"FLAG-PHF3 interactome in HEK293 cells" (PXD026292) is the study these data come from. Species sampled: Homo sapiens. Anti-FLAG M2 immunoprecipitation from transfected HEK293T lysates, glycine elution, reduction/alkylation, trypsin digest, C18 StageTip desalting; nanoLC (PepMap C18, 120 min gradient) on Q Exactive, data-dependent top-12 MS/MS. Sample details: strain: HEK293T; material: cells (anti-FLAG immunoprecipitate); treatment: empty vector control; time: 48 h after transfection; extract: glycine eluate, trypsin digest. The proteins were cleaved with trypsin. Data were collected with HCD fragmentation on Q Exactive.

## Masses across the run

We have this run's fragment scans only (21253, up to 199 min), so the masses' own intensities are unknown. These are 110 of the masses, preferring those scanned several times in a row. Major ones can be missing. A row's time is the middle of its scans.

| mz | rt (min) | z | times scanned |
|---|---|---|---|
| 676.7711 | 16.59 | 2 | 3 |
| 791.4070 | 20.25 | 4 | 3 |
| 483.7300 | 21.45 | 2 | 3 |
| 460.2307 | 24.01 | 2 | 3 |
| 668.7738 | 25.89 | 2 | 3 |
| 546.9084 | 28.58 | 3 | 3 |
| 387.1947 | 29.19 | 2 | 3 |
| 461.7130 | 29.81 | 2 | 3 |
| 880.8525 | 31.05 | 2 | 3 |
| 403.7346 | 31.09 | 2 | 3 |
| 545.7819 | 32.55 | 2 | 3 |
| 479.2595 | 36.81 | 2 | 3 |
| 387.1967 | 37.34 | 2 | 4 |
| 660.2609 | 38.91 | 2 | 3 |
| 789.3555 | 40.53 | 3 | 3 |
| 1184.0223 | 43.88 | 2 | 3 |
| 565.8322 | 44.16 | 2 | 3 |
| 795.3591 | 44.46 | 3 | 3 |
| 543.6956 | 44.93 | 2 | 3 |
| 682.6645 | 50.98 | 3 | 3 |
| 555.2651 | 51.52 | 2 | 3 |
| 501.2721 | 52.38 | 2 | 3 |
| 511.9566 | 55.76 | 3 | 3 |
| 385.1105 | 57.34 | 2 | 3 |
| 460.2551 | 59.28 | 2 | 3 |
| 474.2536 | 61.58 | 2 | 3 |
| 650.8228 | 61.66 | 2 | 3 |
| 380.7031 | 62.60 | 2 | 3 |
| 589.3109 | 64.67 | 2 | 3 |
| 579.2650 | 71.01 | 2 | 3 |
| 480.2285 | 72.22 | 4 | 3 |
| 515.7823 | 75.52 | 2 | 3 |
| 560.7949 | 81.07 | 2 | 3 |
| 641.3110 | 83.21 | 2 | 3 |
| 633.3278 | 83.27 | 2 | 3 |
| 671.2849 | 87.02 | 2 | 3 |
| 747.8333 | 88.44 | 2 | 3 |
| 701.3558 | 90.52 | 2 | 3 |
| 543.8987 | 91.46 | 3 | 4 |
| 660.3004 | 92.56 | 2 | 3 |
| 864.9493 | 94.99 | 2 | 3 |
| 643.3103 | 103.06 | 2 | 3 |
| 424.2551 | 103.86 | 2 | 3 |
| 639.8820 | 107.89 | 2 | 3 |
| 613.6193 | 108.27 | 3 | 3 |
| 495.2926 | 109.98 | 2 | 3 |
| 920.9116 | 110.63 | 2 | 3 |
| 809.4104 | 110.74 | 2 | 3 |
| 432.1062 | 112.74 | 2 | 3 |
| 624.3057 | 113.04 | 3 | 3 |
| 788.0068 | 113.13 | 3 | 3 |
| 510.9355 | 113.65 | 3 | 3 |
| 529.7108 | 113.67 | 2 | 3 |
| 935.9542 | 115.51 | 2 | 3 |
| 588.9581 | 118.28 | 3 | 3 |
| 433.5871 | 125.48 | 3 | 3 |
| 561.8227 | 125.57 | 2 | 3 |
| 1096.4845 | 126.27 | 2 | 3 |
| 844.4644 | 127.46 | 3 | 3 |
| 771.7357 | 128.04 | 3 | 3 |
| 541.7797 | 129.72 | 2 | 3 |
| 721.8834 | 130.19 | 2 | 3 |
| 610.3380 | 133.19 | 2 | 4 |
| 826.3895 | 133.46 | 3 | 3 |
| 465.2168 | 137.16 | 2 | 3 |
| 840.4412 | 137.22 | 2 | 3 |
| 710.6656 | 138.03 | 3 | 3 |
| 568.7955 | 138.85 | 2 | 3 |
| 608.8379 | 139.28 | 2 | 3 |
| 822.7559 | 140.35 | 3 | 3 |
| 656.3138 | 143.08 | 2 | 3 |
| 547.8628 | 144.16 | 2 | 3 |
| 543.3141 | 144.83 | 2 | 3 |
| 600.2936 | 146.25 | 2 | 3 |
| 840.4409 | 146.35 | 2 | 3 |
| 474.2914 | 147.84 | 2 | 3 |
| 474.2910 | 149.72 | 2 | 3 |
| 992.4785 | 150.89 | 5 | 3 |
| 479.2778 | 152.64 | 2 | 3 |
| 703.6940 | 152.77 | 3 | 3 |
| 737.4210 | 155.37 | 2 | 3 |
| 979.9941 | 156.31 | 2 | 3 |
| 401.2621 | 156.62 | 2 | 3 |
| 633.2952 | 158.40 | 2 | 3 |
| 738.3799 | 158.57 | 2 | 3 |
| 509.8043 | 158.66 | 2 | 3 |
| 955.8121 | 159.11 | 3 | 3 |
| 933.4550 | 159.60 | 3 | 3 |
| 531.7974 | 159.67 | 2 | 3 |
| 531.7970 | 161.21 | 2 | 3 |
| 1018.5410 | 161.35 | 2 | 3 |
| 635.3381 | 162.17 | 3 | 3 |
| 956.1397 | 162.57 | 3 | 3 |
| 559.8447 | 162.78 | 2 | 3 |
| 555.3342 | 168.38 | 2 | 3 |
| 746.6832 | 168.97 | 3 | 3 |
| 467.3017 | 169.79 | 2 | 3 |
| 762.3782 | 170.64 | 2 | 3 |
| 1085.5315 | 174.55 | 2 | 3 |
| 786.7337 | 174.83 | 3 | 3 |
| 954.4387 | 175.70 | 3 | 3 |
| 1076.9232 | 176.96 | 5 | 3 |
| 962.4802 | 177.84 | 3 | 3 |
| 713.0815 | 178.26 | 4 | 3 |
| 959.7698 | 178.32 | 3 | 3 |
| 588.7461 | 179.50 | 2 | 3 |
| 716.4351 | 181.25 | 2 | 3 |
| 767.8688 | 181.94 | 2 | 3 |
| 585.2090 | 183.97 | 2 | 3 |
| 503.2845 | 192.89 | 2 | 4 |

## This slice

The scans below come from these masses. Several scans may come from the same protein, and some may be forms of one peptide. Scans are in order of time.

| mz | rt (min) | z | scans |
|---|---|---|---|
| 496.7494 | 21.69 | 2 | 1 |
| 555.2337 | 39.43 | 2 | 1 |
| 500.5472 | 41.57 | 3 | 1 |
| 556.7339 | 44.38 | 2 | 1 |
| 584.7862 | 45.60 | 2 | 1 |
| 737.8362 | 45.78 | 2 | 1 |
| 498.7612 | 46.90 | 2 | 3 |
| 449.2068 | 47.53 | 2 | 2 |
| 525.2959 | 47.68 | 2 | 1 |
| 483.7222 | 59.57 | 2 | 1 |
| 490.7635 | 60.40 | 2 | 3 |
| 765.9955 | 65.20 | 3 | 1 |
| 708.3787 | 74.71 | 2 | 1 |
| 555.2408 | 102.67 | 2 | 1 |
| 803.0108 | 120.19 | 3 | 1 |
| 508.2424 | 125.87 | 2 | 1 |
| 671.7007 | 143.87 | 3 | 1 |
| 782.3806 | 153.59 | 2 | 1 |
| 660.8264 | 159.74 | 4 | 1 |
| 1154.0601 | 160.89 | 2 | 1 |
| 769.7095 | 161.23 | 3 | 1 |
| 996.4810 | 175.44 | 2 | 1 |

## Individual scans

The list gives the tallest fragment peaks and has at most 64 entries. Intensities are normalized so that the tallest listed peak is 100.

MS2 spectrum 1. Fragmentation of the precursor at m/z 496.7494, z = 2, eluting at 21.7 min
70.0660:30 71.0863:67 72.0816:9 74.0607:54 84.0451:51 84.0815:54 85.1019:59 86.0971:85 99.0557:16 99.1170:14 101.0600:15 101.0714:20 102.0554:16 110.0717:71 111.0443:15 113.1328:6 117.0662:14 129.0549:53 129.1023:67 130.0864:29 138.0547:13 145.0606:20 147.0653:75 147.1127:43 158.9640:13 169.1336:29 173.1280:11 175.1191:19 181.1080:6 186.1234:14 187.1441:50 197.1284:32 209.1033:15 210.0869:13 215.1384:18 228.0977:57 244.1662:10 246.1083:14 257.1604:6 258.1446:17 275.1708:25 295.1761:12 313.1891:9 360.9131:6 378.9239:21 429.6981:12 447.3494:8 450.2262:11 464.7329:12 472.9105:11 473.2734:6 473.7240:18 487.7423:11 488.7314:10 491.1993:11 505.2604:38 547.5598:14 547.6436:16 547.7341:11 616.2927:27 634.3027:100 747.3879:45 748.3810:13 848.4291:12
Top candidate: GSTIETEQK (99%)
Peak annotations:
147.1127 → y1
275.1708 → y2
505.2604 → y4
634.3027 → y5
747.3879 → y6
848.4291 → y7
145.0606 → b2
246.1083 → b3
129.1023 → y1-H2O
130.0864 → y1-NH3
257.1604 → y2-H2O
258.1446 → y2-NH3
616.2927 → y5-H2O
228.0977 → b3-H2O
117.0662 → a2
487.7423 → precursor-H2O^2+
74.0607 → imm(T)
84.0451 → imm(E-H2O)
84.0815 → imm(K-NH3)
86.0971 → imm(L/I)
101.0714 → imm(Q)
102.0554 → imm(E)

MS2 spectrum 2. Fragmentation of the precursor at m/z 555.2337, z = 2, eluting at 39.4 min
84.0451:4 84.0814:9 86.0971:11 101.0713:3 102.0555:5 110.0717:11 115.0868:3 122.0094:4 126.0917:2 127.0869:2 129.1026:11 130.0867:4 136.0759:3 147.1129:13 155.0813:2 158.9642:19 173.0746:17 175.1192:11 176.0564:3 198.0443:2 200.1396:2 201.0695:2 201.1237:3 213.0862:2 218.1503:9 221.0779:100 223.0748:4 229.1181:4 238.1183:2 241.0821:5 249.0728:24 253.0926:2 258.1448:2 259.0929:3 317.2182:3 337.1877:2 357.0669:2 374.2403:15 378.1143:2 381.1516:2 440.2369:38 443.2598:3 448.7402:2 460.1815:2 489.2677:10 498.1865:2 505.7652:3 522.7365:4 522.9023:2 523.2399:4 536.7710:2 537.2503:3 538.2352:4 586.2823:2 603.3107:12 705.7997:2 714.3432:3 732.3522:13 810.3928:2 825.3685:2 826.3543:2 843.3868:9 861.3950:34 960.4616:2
Top candidate: C[+45.9877]VEENN[+0.9840]GVAK (99%)
Peak annotations:
147.1129 → y1
218.1503 → y2
317.2182 → y3
374.2403 → y4
489.2677 → y5
603.3107 → y6
732.3522 → y7
861.3950 → y8
960.4616 → y9
249.0728 → b2
378.1143 → b3
129.1026 → y1-H2O
130.0867 → y1-NH3
200.1396 → y2-H2O
201.1237 → y2-NH3
586.2823 → y6-NH3
714.3432 → y7-H2O
843.3868 → y8-H2O
122.0094 → a1
221.0779 → a2
229.1181 → internal VE
241.0821 → internal EE-H2O
259.0929 → internal EE
84.0451 → imm(E-H2O)
84.0814 → imm(K-NH3)
102.0555 → imm(E)

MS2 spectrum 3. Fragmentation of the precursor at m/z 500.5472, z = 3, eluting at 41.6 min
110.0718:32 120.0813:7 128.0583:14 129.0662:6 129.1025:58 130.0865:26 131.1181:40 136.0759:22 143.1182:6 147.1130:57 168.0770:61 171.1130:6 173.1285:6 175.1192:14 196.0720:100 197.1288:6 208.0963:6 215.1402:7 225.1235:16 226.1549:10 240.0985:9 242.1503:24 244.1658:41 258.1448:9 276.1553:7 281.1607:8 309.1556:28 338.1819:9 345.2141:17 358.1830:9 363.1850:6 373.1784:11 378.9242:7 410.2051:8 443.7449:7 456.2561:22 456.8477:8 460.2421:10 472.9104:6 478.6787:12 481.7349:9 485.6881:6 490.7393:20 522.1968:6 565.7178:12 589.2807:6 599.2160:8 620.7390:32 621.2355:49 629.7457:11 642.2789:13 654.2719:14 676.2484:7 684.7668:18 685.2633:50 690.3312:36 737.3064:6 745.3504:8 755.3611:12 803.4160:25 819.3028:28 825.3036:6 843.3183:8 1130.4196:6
Top candidate: LQQSSHGYSC[+45.9877]SEK (99%)
Peak annotations:
147.1130 → y1
276.1553 → y2
363.1850 → y3
599.2160 → y5
819.3028 → y7
478.6787 → y8^2+
522.1968 → y9^2+
1130.4196 → y10
565.7178 → y10^2+
629.7457 → y11^2+
242.1503 → b2
129.1025 → y1-H2O
130.0865 → y1-NH3
258.1448 → y2-H2O
620.7390 → y11-H2O^2+
621.2355 → y11-NH3^2+
684.7668 → y12-H2O^2+
685.2633 → y12-NH3^2+
225.1235 → b2-NH3
110.0718 → imm(H)
136.0759 → imm(Y)

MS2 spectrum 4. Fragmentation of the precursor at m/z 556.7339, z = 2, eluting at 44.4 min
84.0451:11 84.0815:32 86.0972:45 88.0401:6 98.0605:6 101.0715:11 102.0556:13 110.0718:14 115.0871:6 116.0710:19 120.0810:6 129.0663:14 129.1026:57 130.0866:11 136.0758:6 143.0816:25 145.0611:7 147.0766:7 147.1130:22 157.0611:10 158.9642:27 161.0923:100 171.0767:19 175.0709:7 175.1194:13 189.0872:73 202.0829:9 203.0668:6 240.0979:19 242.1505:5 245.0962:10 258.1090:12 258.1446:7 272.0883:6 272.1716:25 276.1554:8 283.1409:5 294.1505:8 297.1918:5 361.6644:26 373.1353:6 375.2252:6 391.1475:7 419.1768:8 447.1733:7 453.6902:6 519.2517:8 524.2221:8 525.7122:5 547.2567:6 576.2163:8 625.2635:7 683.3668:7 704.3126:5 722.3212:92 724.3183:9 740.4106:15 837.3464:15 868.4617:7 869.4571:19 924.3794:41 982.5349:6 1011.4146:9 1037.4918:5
Top candidate: TSSDPTC[+45.9877]VEK (99%)
Peak annotations:
147.1130 → y1
276.1554 → y2
375.2252 → y3
524.2221 → y4
625.2635 → y5
722.3212 → y6
361.6644 → y6^2+
837.3464 → y7
419.1768 → y7^2+
924.3794 → y8
1011.4146 → y9
189.0872 → b2
391.1475 → b4
129.1026 → y1-H2O
130.0866 → y1-NH3
258.1446 → y2-H2O
704.3126 → y6-H2O
453.6902 → y8-H2O^2+
171.0767 → b2-H2O
258.1090 → b3-H2O
373.1353 → b4-H2O
161.0923 → a2
147.0766 → internal SS-CO
157.0611 → internal SS-H2O
175.0709 → internal SS
203.0668 → internal SD
447.1733 → internal PTC[+45.9877]V
576.2163 → internal PTC[+45.9877]VE
84.0451 → imm(E-H2O)
84.0815 → imm(K-NH3)
88.0401 → imm(D)
102.0556 → imm(E)

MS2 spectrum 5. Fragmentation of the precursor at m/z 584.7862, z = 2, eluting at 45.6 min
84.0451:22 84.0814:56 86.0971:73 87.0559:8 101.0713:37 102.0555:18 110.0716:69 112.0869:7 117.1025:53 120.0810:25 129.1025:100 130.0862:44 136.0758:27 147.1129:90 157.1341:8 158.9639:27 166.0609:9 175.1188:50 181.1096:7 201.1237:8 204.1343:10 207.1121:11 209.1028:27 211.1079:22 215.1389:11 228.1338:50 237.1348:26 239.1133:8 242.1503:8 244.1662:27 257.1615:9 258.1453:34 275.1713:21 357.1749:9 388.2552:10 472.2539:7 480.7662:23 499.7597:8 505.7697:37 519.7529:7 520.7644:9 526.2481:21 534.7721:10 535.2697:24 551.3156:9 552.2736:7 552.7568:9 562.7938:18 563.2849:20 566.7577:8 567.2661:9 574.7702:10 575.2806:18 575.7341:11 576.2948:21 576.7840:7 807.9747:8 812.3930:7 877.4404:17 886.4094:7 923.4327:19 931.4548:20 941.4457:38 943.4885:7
Top candidate: VQEM[+15.9949]NYIQK (99%)
Peak annotations:
147.1129 → y1
275.1713 → y2
388.2552 → y3
551.3156 → y4
812.3930 → y6
941.4457 → y7
228.1338 → b2
357.1749 → b3
129.1025 → y1-H2O
130.0862 → y1-NH3
257.1615 → y2-H2O
258.1453 → y2-NH3
877.4404 → y7-CH4SO
923.4327 → y7-H2O
526.2481 → y8-H2O^2+
211.1079 → b2-NH3
84.0451 → imm(E-H2O)
84.0814 → imm(K-NH3)
86.0971 → imm(L/I)
87.0559 → imm(N)
101.0713 → imm(Q)
102.0555 → imm(E)
136.0758 → imm(Y)

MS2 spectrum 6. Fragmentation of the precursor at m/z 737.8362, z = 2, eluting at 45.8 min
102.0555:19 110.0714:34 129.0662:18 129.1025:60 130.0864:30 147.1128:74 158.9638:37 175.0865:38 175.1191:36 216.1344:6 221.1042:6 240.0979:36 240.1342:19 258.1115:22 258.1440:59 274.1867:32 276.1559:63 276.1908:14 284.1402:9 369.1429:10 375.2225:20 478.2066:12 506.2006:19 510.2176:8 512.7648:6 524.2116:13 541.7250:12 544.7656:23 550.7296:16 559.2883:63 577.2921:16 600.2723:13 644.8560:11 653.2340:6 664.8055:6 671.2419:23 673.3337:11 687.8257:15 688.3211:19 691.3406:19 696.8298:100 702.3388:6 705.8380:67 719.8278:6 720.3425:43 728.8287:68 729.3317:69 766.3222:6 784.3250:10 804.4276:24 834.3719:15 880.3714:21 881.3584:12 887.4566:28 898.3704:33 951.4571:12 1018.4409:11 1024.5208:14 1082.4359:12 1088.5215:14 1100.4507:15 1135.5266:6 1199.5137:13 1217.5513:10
Top candidate: EQEHM[+15.9949]INW[+15.9949]VEK (90%)
Peak annotations:
147.1128 → y1
276.1559 → y2
375.2225 → y3
577.2921 → y4
691.3406 → y5
804.4276 → y6
951.4571 → y7
1088.5215 → y8
544.7656 → y8^2+
1217.5513 → y9
258.1115 → b2
524.2116 → b4
671.2419 → b5
784.3250 → b6
898.3704 → b7
1100.4507 → b8
550.7296 → b8^2+
1199.5137 → b9
600.2723 → b9^2+
129.1025 → y1-H2O
130.0864 → y1-NH3
258.1440 → y2-H2O
559.2883 → y4-H2O
673.3337 → y5-H2O
887.4566 → y7-CH4SO
1024.5208 → y8-CH4SO
512.7648 → y8-CH4SO^2+
664.8055 → y10-NH3^2+
240.0979 → b2-H2O
369.1429 → b3-H2O
506.2006 → b4-H2O
653.2340 → b5-H2O
766.3222 → b6-H2O
834.3719 → b7-CH4SO
880.3714 → b7-H2O
881.3584 → b7-NH3
1082.4359 → b8-H2O
541.7250 → b8-H2O^2+
102.0555 → a1
705.8380 → precursor-CH4SO^2+
728.8287 → precursor-H2O^2+
729.3317 → precursor-NH3^2+
110.0714 → imm(H)

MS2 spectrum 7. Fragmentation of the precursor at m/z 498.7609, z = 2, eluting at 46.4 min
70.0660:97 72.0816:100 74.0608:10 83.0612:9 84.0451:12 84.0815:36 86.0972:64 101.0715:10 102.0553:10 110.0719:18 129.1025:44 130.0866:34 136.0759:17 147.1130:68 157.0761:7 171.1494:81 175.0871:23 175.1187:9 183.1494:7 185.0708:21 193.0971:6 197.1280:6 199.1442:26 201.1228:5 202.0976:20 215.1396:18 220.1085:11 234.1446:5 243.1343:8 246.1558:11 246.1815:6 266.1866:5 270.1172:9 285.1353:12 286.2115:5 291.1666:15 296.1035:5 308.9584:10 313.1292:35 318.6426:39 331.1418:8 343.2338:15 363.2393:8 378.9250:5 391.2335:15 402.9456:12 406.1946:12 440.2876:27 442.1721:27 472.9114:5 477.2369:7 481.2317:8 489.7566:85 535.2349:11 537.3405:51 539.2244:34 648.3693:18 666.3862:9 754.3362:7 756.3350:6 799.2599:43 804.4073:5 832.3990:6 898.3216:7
Top candidate: W[+15.9949]QEPPPVK (45%); alternatively QW[+15.9949]EPPPVK (30%); alternatively something unlisted (25%)
These differ by one swap of neighbours.
Peak annotations under the best match:
147.1130 → y1
246.1815 → y2
343.2338 → y3
440.2876 → y4
537.3405 → y5
666.3862 → y6
331.1418 → b2
129.1025 → y1-H2O
130.0866 → y1-NH3
648.3693 → y6-H2O
313.1292 → b2-H2O
442.1721 → b3-H2O
539.2244 → b4-H2O
832.3990 → b7-H2O
175.0871 → a1
489.7566 → precursor-H2O^2+
197.1280 → internal PV
391.2335 → internal PPPV
70.0660 → imm(P)
72.0816 → imm(V)
84.0451 → imm(E-H2O)
84.0815 → imm(K-NH3)
101.0715 → imm(Q)
102.0553 → imm(E)

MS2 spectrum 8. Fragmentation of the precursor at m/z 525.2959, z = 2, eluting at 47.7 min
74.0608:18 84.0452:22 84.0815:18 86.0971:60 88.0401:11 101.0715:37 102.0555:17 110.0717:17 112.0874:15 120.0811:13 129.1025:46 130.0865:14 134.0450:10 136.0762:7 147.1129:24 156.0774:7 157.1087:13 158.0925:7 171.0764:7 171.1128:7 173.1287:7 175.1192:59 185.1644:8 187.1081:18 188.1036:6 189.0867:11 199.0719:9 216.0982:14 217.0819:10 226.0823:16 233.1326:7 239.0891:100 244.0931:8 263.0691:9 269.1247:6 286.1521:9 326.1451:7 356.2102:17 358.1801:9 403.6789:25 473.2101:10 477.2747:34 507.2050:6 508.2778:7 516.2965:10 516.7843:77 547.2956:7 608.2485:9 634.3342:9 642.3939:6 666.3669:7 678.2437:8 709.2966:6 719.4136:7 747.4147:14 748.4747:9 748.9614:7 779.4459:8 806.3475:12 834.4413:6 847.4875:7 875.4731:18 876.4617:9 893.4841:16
Top candidate: RNIYSLQR (99%)
Peak annotations:
175.1192 → y1
666.3669 → y5
779.4459 → y6
893.4841 → y7
547.2956 → b4
634.3342 → b5
747.4147 → b6
875.4731 → b7
157.1087 → y1-H2O
158.0925 → y1-NH3
286.1521 → y2-NH3
876.4617 → y7-NH3
516.2965 → precursor-H2O^2+
516.7843 → precursor-NH3^2+
477.2747 → internal IYSL
84.0452 → imm(Q-NH3)
86.0971 → imm(L/I)
101.0715 → imm(Q)
112.0874 → imm(R-NH3)
136.0762 → imm(Y)

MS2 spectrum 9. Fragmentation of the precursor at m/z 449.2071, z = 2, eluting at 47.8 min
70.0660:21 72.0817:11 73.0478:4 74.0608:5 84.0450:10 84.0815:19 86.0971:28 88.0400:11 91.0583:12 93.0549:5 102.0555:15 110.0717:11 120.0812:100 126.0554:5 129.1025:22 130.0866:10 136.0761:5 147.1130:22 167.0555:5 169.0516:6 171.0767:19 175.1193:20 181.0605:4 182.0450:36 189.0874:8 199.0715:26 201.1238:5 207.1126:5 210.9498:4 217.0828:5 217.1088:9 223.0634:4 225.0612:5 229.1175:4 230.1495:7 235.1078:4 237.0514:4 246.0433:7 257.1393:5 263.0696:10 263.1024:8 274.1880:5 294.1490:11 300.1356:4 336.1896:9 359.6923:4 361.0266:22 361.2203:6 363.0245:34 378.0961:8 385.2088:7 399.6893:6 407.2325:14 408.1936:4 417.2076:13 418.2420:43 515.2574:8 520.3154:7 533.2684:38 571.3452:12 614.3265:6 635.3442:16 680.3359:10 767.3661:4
Top candidate: DM[+15.9949]DIIM[+15.9949]K (99%)
Peak annotations:
147.1130 → y1
294.1490 → y2
407.2325 → y3
520.3154 → y4
635.3442 → y5
263.0696 → b2
378.0961 → b3
129.1025 → y1-H2O
130.0866 → y1-NH3
230.1495 → y2-CH4SO
571.3452 → y5-CH4SO
199.0715 → b2-CH4SO
88.0400 → a1
417.2076 → precursor-CH4SO^2+
84.0815 → imm(K-NH3)
86.0971 → imm(L/I)

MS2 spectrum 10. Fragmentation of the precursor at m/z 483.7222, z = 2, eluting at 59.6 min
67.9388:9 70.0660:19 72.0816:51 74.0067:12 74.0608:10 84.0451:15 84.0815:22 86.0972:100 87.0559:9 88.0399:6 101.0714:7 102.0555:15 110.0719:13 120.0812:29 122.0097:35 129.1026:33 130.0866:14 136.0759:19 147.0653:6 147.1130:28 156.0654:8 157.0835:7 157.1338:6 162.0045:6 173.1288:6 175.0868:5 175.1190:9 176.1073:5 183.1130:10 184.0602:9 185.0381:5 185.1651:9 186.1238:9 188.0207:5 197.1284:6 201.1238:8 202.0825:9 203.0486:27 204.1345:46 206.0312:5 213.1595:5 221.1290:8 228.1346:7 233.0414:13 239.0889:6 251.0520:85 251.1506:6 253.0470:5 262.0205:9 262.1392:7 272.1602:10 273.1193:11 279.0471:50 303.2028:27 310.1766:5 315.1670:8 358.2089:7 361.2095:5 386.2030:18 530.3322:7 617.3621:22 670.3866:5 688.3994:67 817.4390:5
Top candidate: C[+45.9877]EASNIVGK (99%)
Peak annotations:
147.1130 → y1
204.1345 → y2
303.2028 → y3
530.3322 → y5
617.3621 → y6
688.3994 → y7
817.4390 → y8
279.0471 → b2
129.1026 → y1-H2O
130.0866 → y1-NH3
186.1238 → y2-H2O
670.3866 → y7-H2O
122.0097 → a1
251.0520 → a2
185.1651 → internal IV-CO
202.0825 → internal SN
213.1595 → internal IV
228.1346 → internal NI
273.1193 → internal ASN
315.1670 → internal SNI
386.2030 → internal ASNI
72.0816 → imm(V)
84.0451 → imm(E-H2O)
84.0815 → imm(K-NH3)
86.0972 → imm(L/I)
87.0559 → imm(N)
102.0555 → imm(E)

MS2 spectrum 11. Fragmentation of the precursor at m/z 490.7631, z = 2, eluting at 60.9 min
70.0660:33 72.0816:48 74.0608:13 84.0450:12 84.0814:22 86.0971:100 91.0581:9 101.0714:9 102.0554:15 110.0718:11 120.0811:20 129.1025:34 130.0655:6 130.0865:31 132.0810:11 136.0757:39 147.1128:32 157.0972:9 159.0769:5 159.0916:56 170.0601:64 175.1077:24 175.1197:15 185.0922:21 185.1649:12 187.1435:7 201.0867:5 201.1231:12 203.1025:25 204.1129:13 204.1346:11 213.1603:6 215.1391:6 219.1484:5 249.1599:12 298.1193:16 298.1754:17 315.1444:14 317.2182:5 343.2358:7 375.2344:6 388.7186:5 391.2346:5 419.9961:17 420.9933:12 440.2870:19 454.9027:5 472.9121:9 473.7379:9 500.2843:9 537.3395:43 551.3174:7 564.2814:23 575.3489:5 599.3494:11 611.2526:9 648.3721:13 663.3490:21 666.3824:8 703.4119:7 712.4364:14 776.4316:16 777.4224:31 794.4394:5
Top candidate: WQEPPPVK (99%)
Peak annotations:
147.1128 → y1
343.2358 → y3
440.2870 → y4
537.3395 → y5
666.3824 → y6
794.4394 → y7
315.1444 → b2
129.1025 → y1-H2O
130.0865 → y1-NH3
648.3721 → y6-H2O
776.4316 → y7-H2O
388.7186 → y7-H2O^2+
298.1193 → b2-NH3
391.2346 → internal PPPV
70.0660 → imm(P)
72.0816 → imm(V)
84.0450 → imm(E-H2O)
84.0814 → imm(K-NH3)
101.0714 → imm(Q)
102.0554 → imm(E)
159.0916 → imm(W)

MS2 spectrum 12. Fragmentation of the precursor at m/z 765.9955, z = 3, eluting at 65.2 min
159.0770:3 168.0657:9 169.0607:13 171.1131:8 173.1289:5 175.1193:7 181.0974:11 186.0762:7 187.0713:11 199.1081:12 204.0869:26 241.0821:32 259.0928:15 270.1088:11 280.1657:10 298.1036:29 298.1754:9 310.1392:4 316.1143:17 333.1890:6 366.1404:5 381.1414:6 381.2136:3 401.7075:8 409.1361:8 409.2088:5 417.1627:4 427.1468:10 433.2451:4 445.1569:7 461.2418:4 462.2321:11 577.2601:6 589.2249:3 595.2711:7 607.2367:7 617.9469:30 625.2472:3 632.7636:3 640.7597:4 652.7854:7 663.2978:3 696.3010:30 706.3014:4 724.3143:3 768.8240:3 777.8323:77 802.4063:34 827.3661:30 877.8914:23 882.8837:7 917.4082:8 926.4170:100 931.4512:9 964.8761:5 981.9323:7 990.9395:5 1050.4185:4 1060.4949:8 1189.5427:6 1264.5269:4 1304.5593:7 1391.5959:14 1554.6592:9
Top candidate: EGEEPTVYSDEEEPKDESAR (99%)
Peak annotations:
175.1193 → y1
333.1890 → y3
462.2321 → y4
577.2601 → y5
802.4063 → y7
401.7075 → y7^2+
931.4512 → y8
1060.4949 → y9
1189.5427 → y10
595.2711 → y10^2+
1304.5593 → y11
652.7854 → y11^2+
1391.5959 → y12
696.3010 → y12^2+
1554.6592 → y13
777.8323 → y13^2+
827.3661 → y14^2+
877.8914 → y15^2+
926.4170 → y16^2+
990.9395 → y17^2+
187.0713 → b2
316.1143 → b3
445.1569 → b4
768.8240 → y13-H2O^2+
917.4082 → y16-H2O^2+
981.9323 → y17-H2O^2+
169.0607 → b2-H2O
298.1036 → b3-H2O
427.1468 → b4-H2O
625.2472 → b6-H2O
724.3143 → b7-H2O
159.0770 → a2
417.1627 → a4
171.1131 → internal PT-CO
181.0974 → internal PT-H2O
199.1081 → internal PT
241.0821 → internal EE-H2O
259.0928 → internal EE
280.1657 → internal PTV-H2O
298.1754 → internal PTV
461.2418 → internal PTVY
663.2978 → internal PTVYSD

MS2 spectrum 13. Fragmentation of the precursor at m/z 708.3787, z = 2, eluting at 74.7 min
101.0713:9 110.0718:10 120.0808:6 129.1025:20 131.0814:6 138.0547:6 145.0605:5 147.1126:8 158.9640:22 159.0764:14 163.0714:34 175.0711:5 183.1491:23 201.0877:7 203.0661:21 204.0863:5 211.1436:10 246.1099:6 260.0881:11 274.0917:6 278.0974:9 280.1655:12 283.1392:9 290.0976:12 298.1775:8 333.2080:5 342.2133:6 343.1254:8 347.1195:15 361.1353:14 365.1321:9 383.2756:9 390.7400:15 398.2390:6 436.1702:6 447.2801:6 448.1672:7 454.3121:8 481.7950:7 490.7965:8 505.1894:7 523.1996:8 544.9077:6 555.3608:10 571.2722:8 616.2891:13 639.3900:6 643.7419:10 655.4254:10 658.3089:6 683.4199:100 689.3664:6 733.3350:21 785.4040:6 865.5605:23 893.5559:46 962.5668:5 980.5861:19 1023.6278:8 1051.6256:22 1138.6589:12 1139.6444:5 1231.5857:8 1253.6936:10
Top candidate: RLIATQPISASDSG (99%)
Peak annotations:
163.0714 → y2
278.0974 → y3
365.1321 → y4
436.1702 → y5
523.1996 → y6
733.3350 → y8
383.2756 → b3
454.3121 → b4
555.3608 → b5
683.4199 → b6
390.7400 → b7^2+
893.5559 → b8
447.2801 → b8^2+
980.5861 → b9
490.7965 → b9^2+
1051.6256 → b10
1138.6589 → b11
1253.6936 → b12
145.0605 → y2-H2O
260.0881 → y3-H2O
347.1195 → y4-H2O
505.1894 → y6-H2O
962.5668 → b9-H2O
481.7950 → b9-H2O^2+
655.4254 → a6
865.5605 → a8
1023.6278 → a10
131.0814 → internal SA-CO
159.0764 → internal SA
175.0711 → internal SD-CO
183.1491 → internal PI-CO
203.0661 → internal SD
211.1436 → internal PI
246.1099 → internal SAS
280.1655 → internal PIS-H2O
290.0976 → internal SDS
298.1775 → internal PIS
361.1353 → internal SASD
571.2722 → internal PISASD
101.0713 → imm(Q)

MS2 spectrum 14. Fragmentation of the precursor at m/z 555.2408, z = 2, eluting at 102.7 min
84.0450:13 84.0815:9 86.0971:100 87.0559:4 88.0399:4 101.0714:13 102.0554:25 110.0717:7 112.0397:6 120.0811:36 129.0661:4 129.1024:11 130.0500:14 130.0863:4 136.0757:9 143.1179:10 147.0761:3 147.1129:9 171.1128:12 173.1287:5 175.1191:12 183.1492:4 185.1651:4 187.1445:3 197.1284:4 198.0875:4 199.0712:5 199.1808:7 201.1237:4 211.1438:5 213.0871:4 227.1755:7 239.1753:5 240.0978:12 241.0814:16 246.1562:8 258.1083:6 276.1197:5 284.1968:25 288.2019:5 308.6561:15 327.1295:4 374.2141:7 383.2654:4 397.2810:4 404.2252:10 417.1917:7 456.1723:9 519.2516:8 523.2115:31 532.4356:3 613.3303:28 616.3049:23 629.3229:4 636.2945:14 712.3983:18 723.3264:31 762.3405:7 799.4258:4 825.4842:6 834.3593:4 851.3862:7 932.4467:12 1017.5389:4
Top candidate: [+42.0106]-SEQSIC[+45.9877]QAR (99%)
Peak annotations:
175.1191 → y1
246.1562 → y2
374.2141 → y3
523.2115 → y4
636.2945 → y5
723.3264 → y6
851.3862 → y7
130.0500 → b1
834.3593 → y7-NH3
417.1917 → y7-H2O^2+
241.0814 → b2-H2O
456.1723 → b4-H2O
102.0554 → a1
173.1287 → internal SI-CO
201.1237 → internal SI
240.0978 → internal EQ-H2O
258.1083 → internal EQ
84.0450 → imm(E-H2O)
86.0971 → imm(L/I)
101.0714 → imm(Q)
Looks chimeric with: GILLVGPPGTGK, charge 2, m/z 554.84; its peaks: y1 147.1129, b2 171.1128, b3 284.1968, b4 397.2810, y7 613.3303, y8 712.3983, y9 825.4842

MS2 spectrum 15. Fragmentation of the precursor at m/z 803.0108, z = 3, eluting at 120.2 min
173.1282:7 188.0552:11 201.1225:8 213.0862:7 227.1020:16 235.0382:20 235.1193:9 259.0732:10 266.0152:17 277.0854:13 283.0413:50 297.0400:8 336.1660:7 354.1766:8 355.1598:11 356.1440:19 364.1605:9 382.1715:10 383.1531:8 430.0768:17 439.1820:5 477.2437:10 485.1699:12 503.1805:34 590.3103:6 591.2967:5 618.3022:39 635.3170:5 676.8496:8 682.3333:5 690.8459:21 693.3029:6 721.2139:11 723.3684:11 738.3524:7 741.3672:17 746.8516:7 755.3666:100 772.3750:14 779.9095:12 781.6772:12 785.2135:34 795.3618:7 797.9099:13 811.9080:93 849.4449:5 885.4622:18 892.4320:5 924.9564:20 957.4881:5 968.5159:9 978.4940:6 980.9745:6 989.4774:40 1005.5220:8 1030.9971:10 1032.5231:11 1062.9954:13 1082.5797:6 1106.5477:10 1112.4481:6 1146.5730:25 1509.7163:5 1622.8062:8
Top candidate: RQM[+15.9949]SVPGIFNPHEIPEEM[+15.9949]C[+45.9877]D (99%)
Peak annotations:
283.0413 → y2
430.0768 → y3
785.2135 → y6
618.3022 → b5
772.3750 → b7
885.4622 → b8
1032.5231 → b9
1146.5730 → b10
690.8459 → b12^2+
1509.7163 → b13
755.3666 → b13^2+
1622.8062 → b14
811.9080 → b14^2+
924.9564 → b16^2+
989.4774 → b17^2+
1062.9954 → b18^2+
721.2139 → y6-CH4SO
1082.5797 → b10-CH4SO
682.3333 → b12-NH3^2+
746.8516 → b13-NH3^2+
590.3103 → a5
781.6772 → precursor-CH4SO^3+
227.1020 → internal PE
235.1193 → internal PH
259.0732 → internal EM[+15.9949]-H2O
277.0854 → internal EM[+15.9949]
297.0400 → internal M[+15.9949]C[+45.9877]
356.1440 → internal PEE
364.1605 → internal PHE
477.2437 → internal PHEI
503.1805 → internal PEEM[+15.9949]

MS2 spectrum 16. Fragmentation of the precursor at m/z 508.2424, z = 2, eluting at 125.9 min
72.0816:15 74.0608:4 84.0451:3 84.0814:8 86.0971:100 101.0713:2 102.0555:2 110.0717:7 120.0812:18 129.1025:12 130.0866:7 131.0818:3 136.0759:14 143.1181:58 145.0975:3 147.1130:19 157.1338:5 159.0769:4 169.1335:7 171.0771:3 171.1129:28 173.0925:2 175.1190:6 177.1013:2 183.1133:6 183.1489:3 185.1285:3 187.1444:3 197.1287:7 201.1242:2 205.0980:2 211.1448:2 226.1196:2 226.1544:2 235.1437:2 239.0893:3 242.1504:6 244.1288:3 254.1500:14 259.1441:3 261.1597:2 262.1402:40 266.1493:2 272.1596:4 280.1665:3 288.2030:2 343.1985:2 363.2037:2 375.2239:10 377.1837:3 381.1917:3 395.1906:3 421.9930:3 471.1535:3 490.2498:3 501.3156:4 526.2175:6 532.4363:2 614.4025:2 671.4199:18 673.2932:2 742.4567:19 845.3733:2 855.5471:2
Top candidate: GLATFC[+47.9847]LDK (90%)
Peak annotations:
147.1130 → y1
262.1402 → y2
375.2239 → y3
526.2175 → y4
673.2932 → y5
845.3733 → y7
171.1129 → b2
242.1504 → b3
343.1985 → b4
129.1025 → y1-H2O
130.0866 → y1-NH3
244.1288 → y2-H2O
143.1181 → a2
145.0975 → internal AT-CO
157.1338 → internal LA-CO
173.0925 → internal AT
185.1285 → internal LA
471.1535 → internal ATFC[+47.9847]
74.0608 → imm(T)
84.0814 → imm(K-NH3)
86.0971 → imm(L/I)
120.0812 → imm(F)

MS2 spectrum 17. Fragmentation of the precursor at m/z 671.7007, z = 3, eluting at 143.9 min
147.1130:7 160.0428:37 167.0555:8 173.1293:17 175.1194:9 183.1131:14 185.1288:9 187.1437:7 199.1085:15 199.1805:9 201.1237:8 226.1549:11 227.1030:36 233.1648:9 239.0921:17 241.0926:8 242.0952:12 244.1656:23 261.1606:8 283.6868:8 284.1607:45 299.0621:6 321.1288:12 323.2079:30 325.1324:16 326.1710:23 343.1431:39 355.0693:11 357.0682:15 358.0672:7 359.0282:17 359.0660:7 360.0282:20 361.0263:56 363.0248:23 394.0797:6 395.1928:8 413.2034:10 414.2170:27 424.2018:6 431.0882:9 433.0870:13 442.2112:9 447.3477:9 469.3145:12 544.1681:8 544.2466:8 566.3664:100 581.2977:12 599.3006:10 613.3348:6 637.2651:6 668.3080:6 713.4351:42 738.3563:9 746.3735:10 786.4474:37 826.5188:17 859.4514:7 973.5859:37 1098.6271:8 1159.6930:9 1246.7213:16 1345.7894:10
Top candidate: no peptide assigned

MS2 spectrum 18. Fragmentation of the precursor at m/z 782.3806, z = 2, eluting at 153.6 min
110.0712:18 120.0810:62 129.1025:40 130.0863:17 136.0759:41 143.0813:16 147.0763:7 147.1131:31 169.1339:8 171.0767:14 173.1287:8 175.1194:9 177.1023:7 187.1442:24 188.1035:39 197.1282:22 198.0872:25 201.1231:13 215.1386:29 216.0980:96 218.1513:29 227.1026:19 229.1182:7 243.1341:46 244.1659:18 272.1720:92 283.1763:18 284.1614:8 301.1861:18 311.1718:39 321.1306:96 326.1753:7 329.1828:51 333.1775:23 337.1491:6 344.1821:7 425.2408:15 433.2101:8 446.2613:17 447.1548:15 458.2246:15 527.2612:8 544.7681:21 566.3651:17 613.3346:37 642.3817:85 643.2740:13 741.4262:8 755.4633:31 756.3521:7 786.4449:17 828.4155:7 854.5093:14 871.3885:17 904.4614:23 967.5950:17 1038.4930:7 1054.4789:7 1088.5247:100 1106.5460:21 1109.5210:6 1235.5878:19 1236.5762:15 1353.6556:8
Top candidate: NTLEW[+15.9949]C[+45.9877]LPVIDAK (90%)
Peak annotations:
147.1131 → y1
218.1513 → y2
333.1775 → y3
446.2613 → y4
642.3817 → y6
755.4633 → y7
904.4614 → y8
1106.5460 → y9
1235.5878 → y10
216.0980 → b2
329.1828 → b3
458.2246 → b4
129.1025 → y1-H2O
130.0863 → y1-NH3
201.1231 → y2-NH3
1088.5247 → y9-H2O
544.7681 → y9-H2O^2+
198.0872 → b2-H2O
311.1718 → b3-H2O
643.2740 → b5-NH3
188.1035 → a2
301.1861 → a3
169.1339 → internal PV-CO
187.1442 → internal TL-CO
197.1282 → internal PV
215.1386 → internal TL
229.1182 → internal ID
243.1341 → internal LE
344.1821 → internal TLE
425.2408 → internal PVID

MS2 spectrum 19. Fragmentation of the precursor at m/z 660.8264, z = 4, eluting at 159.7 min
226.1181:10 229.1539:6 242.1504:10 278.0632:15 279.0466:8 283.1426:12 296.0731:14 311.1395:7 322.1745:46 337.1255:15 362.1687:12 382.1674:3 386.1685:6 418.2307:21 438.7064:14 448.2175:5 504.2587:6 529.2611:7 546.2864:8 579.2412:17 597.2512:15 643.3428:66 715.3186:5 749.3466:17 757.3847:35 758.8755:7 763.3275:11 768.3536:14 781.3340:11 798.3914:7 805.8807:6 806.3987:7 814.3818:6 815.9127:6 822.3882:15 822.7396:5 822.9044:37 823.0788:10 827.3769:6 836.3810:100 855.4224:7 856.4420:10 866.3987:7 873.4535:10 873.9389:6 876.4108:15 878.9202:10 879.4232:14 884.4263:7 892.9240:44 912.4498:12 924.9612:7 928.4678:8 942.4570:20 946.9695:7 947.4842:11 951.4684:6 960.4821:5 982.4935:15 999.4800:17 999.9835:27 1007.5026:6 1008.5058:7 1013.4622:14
Top candidate: SSGTASSVAFTPLQGLEIVNPQAAEK and a calcium ion in place of two protons (+37.947 Da), position not fixed by the fragments (40%); alternatively something unlisted (60%)
Peak annotations:
418.2307 → y4
546.2864 → y5
643.3428 → y6
322.1745 → y6^2+
757.3847 → y7
856.4420 → y8
822.9044 → y15^2+
873.4535 → y16^2+
946.9695 → y17^2+
982.4935 → y18^2+
529.2611 → y5-NH3
386.1685 → b5-H2O

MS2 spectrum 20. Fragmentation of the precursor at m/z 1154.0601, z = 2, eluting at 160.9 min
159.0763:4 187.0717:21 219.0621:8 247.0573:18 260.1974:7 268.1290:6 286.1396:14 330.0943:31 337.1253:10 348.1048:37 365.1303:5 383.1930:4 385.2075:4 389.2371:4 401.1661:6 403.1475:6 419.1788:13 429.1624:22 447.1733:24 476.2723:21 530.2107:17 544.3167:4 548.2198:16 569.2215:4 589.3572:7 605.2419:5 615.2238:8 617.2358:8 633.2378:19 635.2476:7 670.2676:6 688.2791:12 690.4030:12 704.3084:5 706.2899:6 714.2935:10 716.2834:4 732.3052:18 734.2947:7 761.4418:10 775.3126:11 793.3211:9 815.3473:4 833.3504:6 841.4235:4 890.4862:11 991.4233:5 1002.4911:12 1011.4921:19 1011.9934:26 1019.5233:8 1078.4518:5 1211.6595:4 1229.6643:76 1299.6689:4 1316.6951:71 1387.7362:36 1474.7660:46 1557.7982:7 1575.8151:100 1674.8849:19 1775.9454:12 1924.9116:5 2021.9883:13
Top candidate: GEVPC[+45.9877]TVTSASPLEEATLSELK (99%)
Peak annotations:
260.1974 → y2
389.2371 → y3
476.2723 → y4
589.3572 → y5
690.4030 → y6
761.4418 → y7
890.4862 → y8
1019.5233 → y9
1229.6643 → y11
1316.6951 → y12
1387.7362 → y13
1474.7660 → y14
1575.8151 → y15
1674.8849 → y16
1775.9454 → y17
1924.9116 → y18
2021.9883 → y19
1011.4921 → y19^2+
187.0717 → b2
286.1396 → b3
383.1930 → b4
633.2378 → b6
732.3052 → b7
833.3504 → b8
991.4233 → b10
1078.4518 → b11
1002.4911 → y9-NH3
1211.6595 → y11-H2O
1299.6689 → y12-NH3
1557.7982 → y15-H2O
268.1290 → b3-H2O
615.2238 → b6-H2O
714.2935 → b7-H2O
815.3473 → b8-H2O
159.0763 → a2
605.2419 → a6
704.3084 → a7
219.0621 → internal PC[+45.9877]-CO
247.0573 → internal PC[+45.9877]
330.0943 → internal PC[+45.9877]T-H2O
348.1048 → internal PC[+45.9877]T
447.1733 → internal VPC[+45.9877]T
548.2198 → internal PC[+45.9877]TVT
1011.9934 → y19^2+ iso1

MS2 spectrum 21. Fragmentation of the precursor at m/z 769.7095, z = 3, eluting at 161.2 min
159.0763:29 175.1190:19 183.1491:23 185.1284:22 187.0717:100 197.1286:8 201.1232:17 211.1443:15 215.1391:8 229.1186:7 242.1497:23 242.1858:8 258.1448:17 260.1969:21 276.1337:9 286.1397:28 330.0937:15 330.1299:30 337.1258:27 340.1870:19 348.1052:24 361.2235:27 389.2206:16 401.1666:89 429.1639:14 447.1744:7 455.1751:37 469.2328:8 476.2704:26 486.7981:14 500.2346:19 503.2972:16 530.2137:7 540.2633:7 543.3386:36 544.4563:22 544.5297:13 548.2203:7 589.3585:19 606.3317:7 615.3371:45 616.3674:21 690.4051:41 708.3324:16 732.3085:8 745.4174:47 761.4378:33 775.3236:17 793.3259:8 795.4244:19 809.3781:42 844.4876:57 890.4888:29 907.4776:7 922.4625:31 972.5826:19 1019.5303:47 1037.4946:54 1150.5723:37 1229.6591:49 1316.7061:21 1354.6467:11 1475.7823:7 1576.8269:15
The same neutral mass as scan 20, at another charge and at about the same time. The peaks in common include that scan's y4, y5, y6, y7, y8, y9, y11 and y12.
Top candidate: GEVPC[+45.9877]TVTSASPLEEATLSELK (99%)
Peak annotations:
260.1969 → y2
476.2704 → y4
589.3585 → y5
690.4051 → y6
761.4378 → y7
890.4888 → y8
1019.5303 → y9
1229.6591 → y11
615.3371 → y11^2+
1316.7061 → y12
187.0717 → b2
286.1397 → b3
732.3085 → b7
242.1858 → y2-H2O
606.3317 → y11-H2O^2+
159.0763 → a2
258.1448 → a3
330.0937 → internal PC[+45.9877]T-H2O
330.1299 → internal EEA
340.1870 → internal PLE
348.1052 → internal PC[+45.9877]T
447.1744 → internal VPC[+45.9877]T
469.2328 → internal PLEE
548.2203 → internal PC[+45.9877]TVT

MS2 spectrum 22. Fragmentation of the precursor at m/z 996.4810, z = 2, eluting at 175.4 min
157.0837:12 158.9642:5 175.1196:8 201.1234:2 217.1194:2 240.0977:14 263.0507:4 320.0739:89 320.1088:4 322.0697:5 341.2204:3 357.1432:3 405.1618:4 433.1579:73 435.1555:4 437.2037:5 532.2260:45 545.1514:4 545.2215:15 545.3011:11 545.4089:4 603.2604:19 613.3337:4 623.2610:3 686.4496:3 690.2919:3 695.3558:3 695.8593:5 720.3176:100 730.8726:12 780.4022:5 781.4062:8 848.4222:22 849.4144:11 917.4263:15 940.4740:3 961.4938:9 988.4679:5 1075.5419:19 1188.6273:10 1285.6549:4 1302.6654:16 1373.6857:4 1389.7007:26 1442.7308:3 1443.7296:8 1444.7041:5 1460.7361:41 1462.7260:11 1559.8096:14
Top candidate: [+42.0106]-AC[+45.9877]GLVASNLNLKPGEC[+45.9877]LR (99%)
Peak annotations:
175.1196 → y1
437.2037 → y3
623.2610 → y5
720.3176 → y6
848.4222 → y7
961.4938 → y8
1075.5419 → y9
1188.6273 → y10
1302.6654 → y11
1389.7007 → y12
695.3558 → y12^2+
1460.7361 → y13
730.8726 → y13^2+
1559.8096 → y14
780.4022 → y14^2+
263.0507 → b2
320.0739 → b3
433.1579 → b4
532.2260 → b5
603.2604 → b6
690.2919 → b7
917.4263 → b9
1285.6549 → y11-NH3
1442.7308 → y13-H2O
1443.7296 → y13-NH3
405.1618 → a4
320.1088 → internal C[+45.9877]GL
341.2204 → internal LNL
695.8593 → y12^2+ iso1

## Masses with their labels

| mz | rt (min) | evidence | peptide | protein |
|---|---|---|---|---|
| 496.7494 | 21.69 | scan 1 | GSTIETEQK | ENAH |
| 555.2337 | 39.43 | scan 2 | C[+45.9877]VEENN[+0.9840]GVAK | SLC1A5 |
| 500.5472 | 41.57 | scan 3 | LQQSSHGYSC[+45.9877]SEK | GPR180 |
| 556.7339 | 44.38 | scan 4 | TSSDPTC[+45.9877]VEK | XPO1 |
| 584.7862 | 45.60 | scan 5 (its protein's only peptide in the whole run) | VQEM[+15.9949]NYIQK | ACSL4 (rests on one peptide) |
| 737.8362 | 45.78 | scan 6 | EQEHM[+15.9949]INW[+15.9949]VEK | ATP5PB |
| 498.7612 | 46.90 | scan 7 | W[+15.9949]QEPPPVK (only a guess) | PRPF31, if the peptide is right |
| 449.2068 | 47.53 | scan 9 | DM[+15.9949]DIIM[+15.9949]K | RIOK1 |
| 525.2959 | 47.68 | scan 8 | RNIYSLQR | CWC25 |
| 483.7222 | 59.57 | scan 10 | C[+45.9877]EASNIVGK | CADM1 |
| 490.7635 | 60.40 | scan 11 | WQEPPPVK | PRPF31 |
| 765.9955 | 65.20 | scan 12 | EGEEPTVYSDEEEPKDESAR | PGRMC1 |
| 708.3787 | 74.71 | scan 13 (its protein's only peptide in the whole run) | RLIATQPISASDSG | NFIL3 (rests on one peptide) |
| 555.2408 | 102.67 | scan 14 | [+42.0106]-SEQSIC[+45.9877]QAR | ENAH (or a close relative) |
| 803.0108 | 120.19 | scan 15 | RQM[+15.9949]SVPGIFNPHEIPEEM[+15.9949]C[+45.9877]D | XPO1 |
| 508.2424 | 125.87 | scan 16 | GLATFC[+47.9847]LDK | PGRMC1 (or a close relative) |
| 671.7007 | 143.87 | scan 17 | unknown | - |
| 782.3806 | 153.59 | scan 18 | NTLEW[+15.9949]C[+45.9877]LPVIDAK | ARCN1 |
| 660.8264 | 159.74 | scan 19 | SSGTASSVAFTPLQGLEIVNPQAAEK with a calcium ion in place of two protons (+37.947 Da); the site is not settled (only a guess) | PRPF31, if the peptide is right |
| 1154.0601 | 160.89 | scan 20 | GEVPC[+45.9877]TVTSASPLEEATLSELK | ATP5PO |
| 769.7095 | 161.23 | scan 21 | GEVPC[+45.9877]TVTSASPLEEATLSELK | ATP5PO |
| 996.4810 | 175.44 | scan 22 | [+42.0106]-AC[+45.9877]GLVASNLNLKPGEC[+45.9877]LR | LGALS1 |

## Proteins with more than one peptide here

- Scans 1 and 14: 2 peptides of Protein enabled homolog (ENAH, Q8N8S7). These scans cover residues 2-10 and 462-470 of its 591 residues. 1 of the peptides could also come from a close relative.
- Scans 4 and 15: 2 peptides of Exportin-1 (XPO1, O14980). These scans cover residues 113-122 and 1052-1071 of its 1071 residues.
- Scans 12 and 16: 2 peptides of Membrane-associated progesterone receptor component 1 (PGRMC1, O00264). These scans cover residues 124-132 and 173-192 of its 195 residues. 1 of the peptides could also come from a close relative.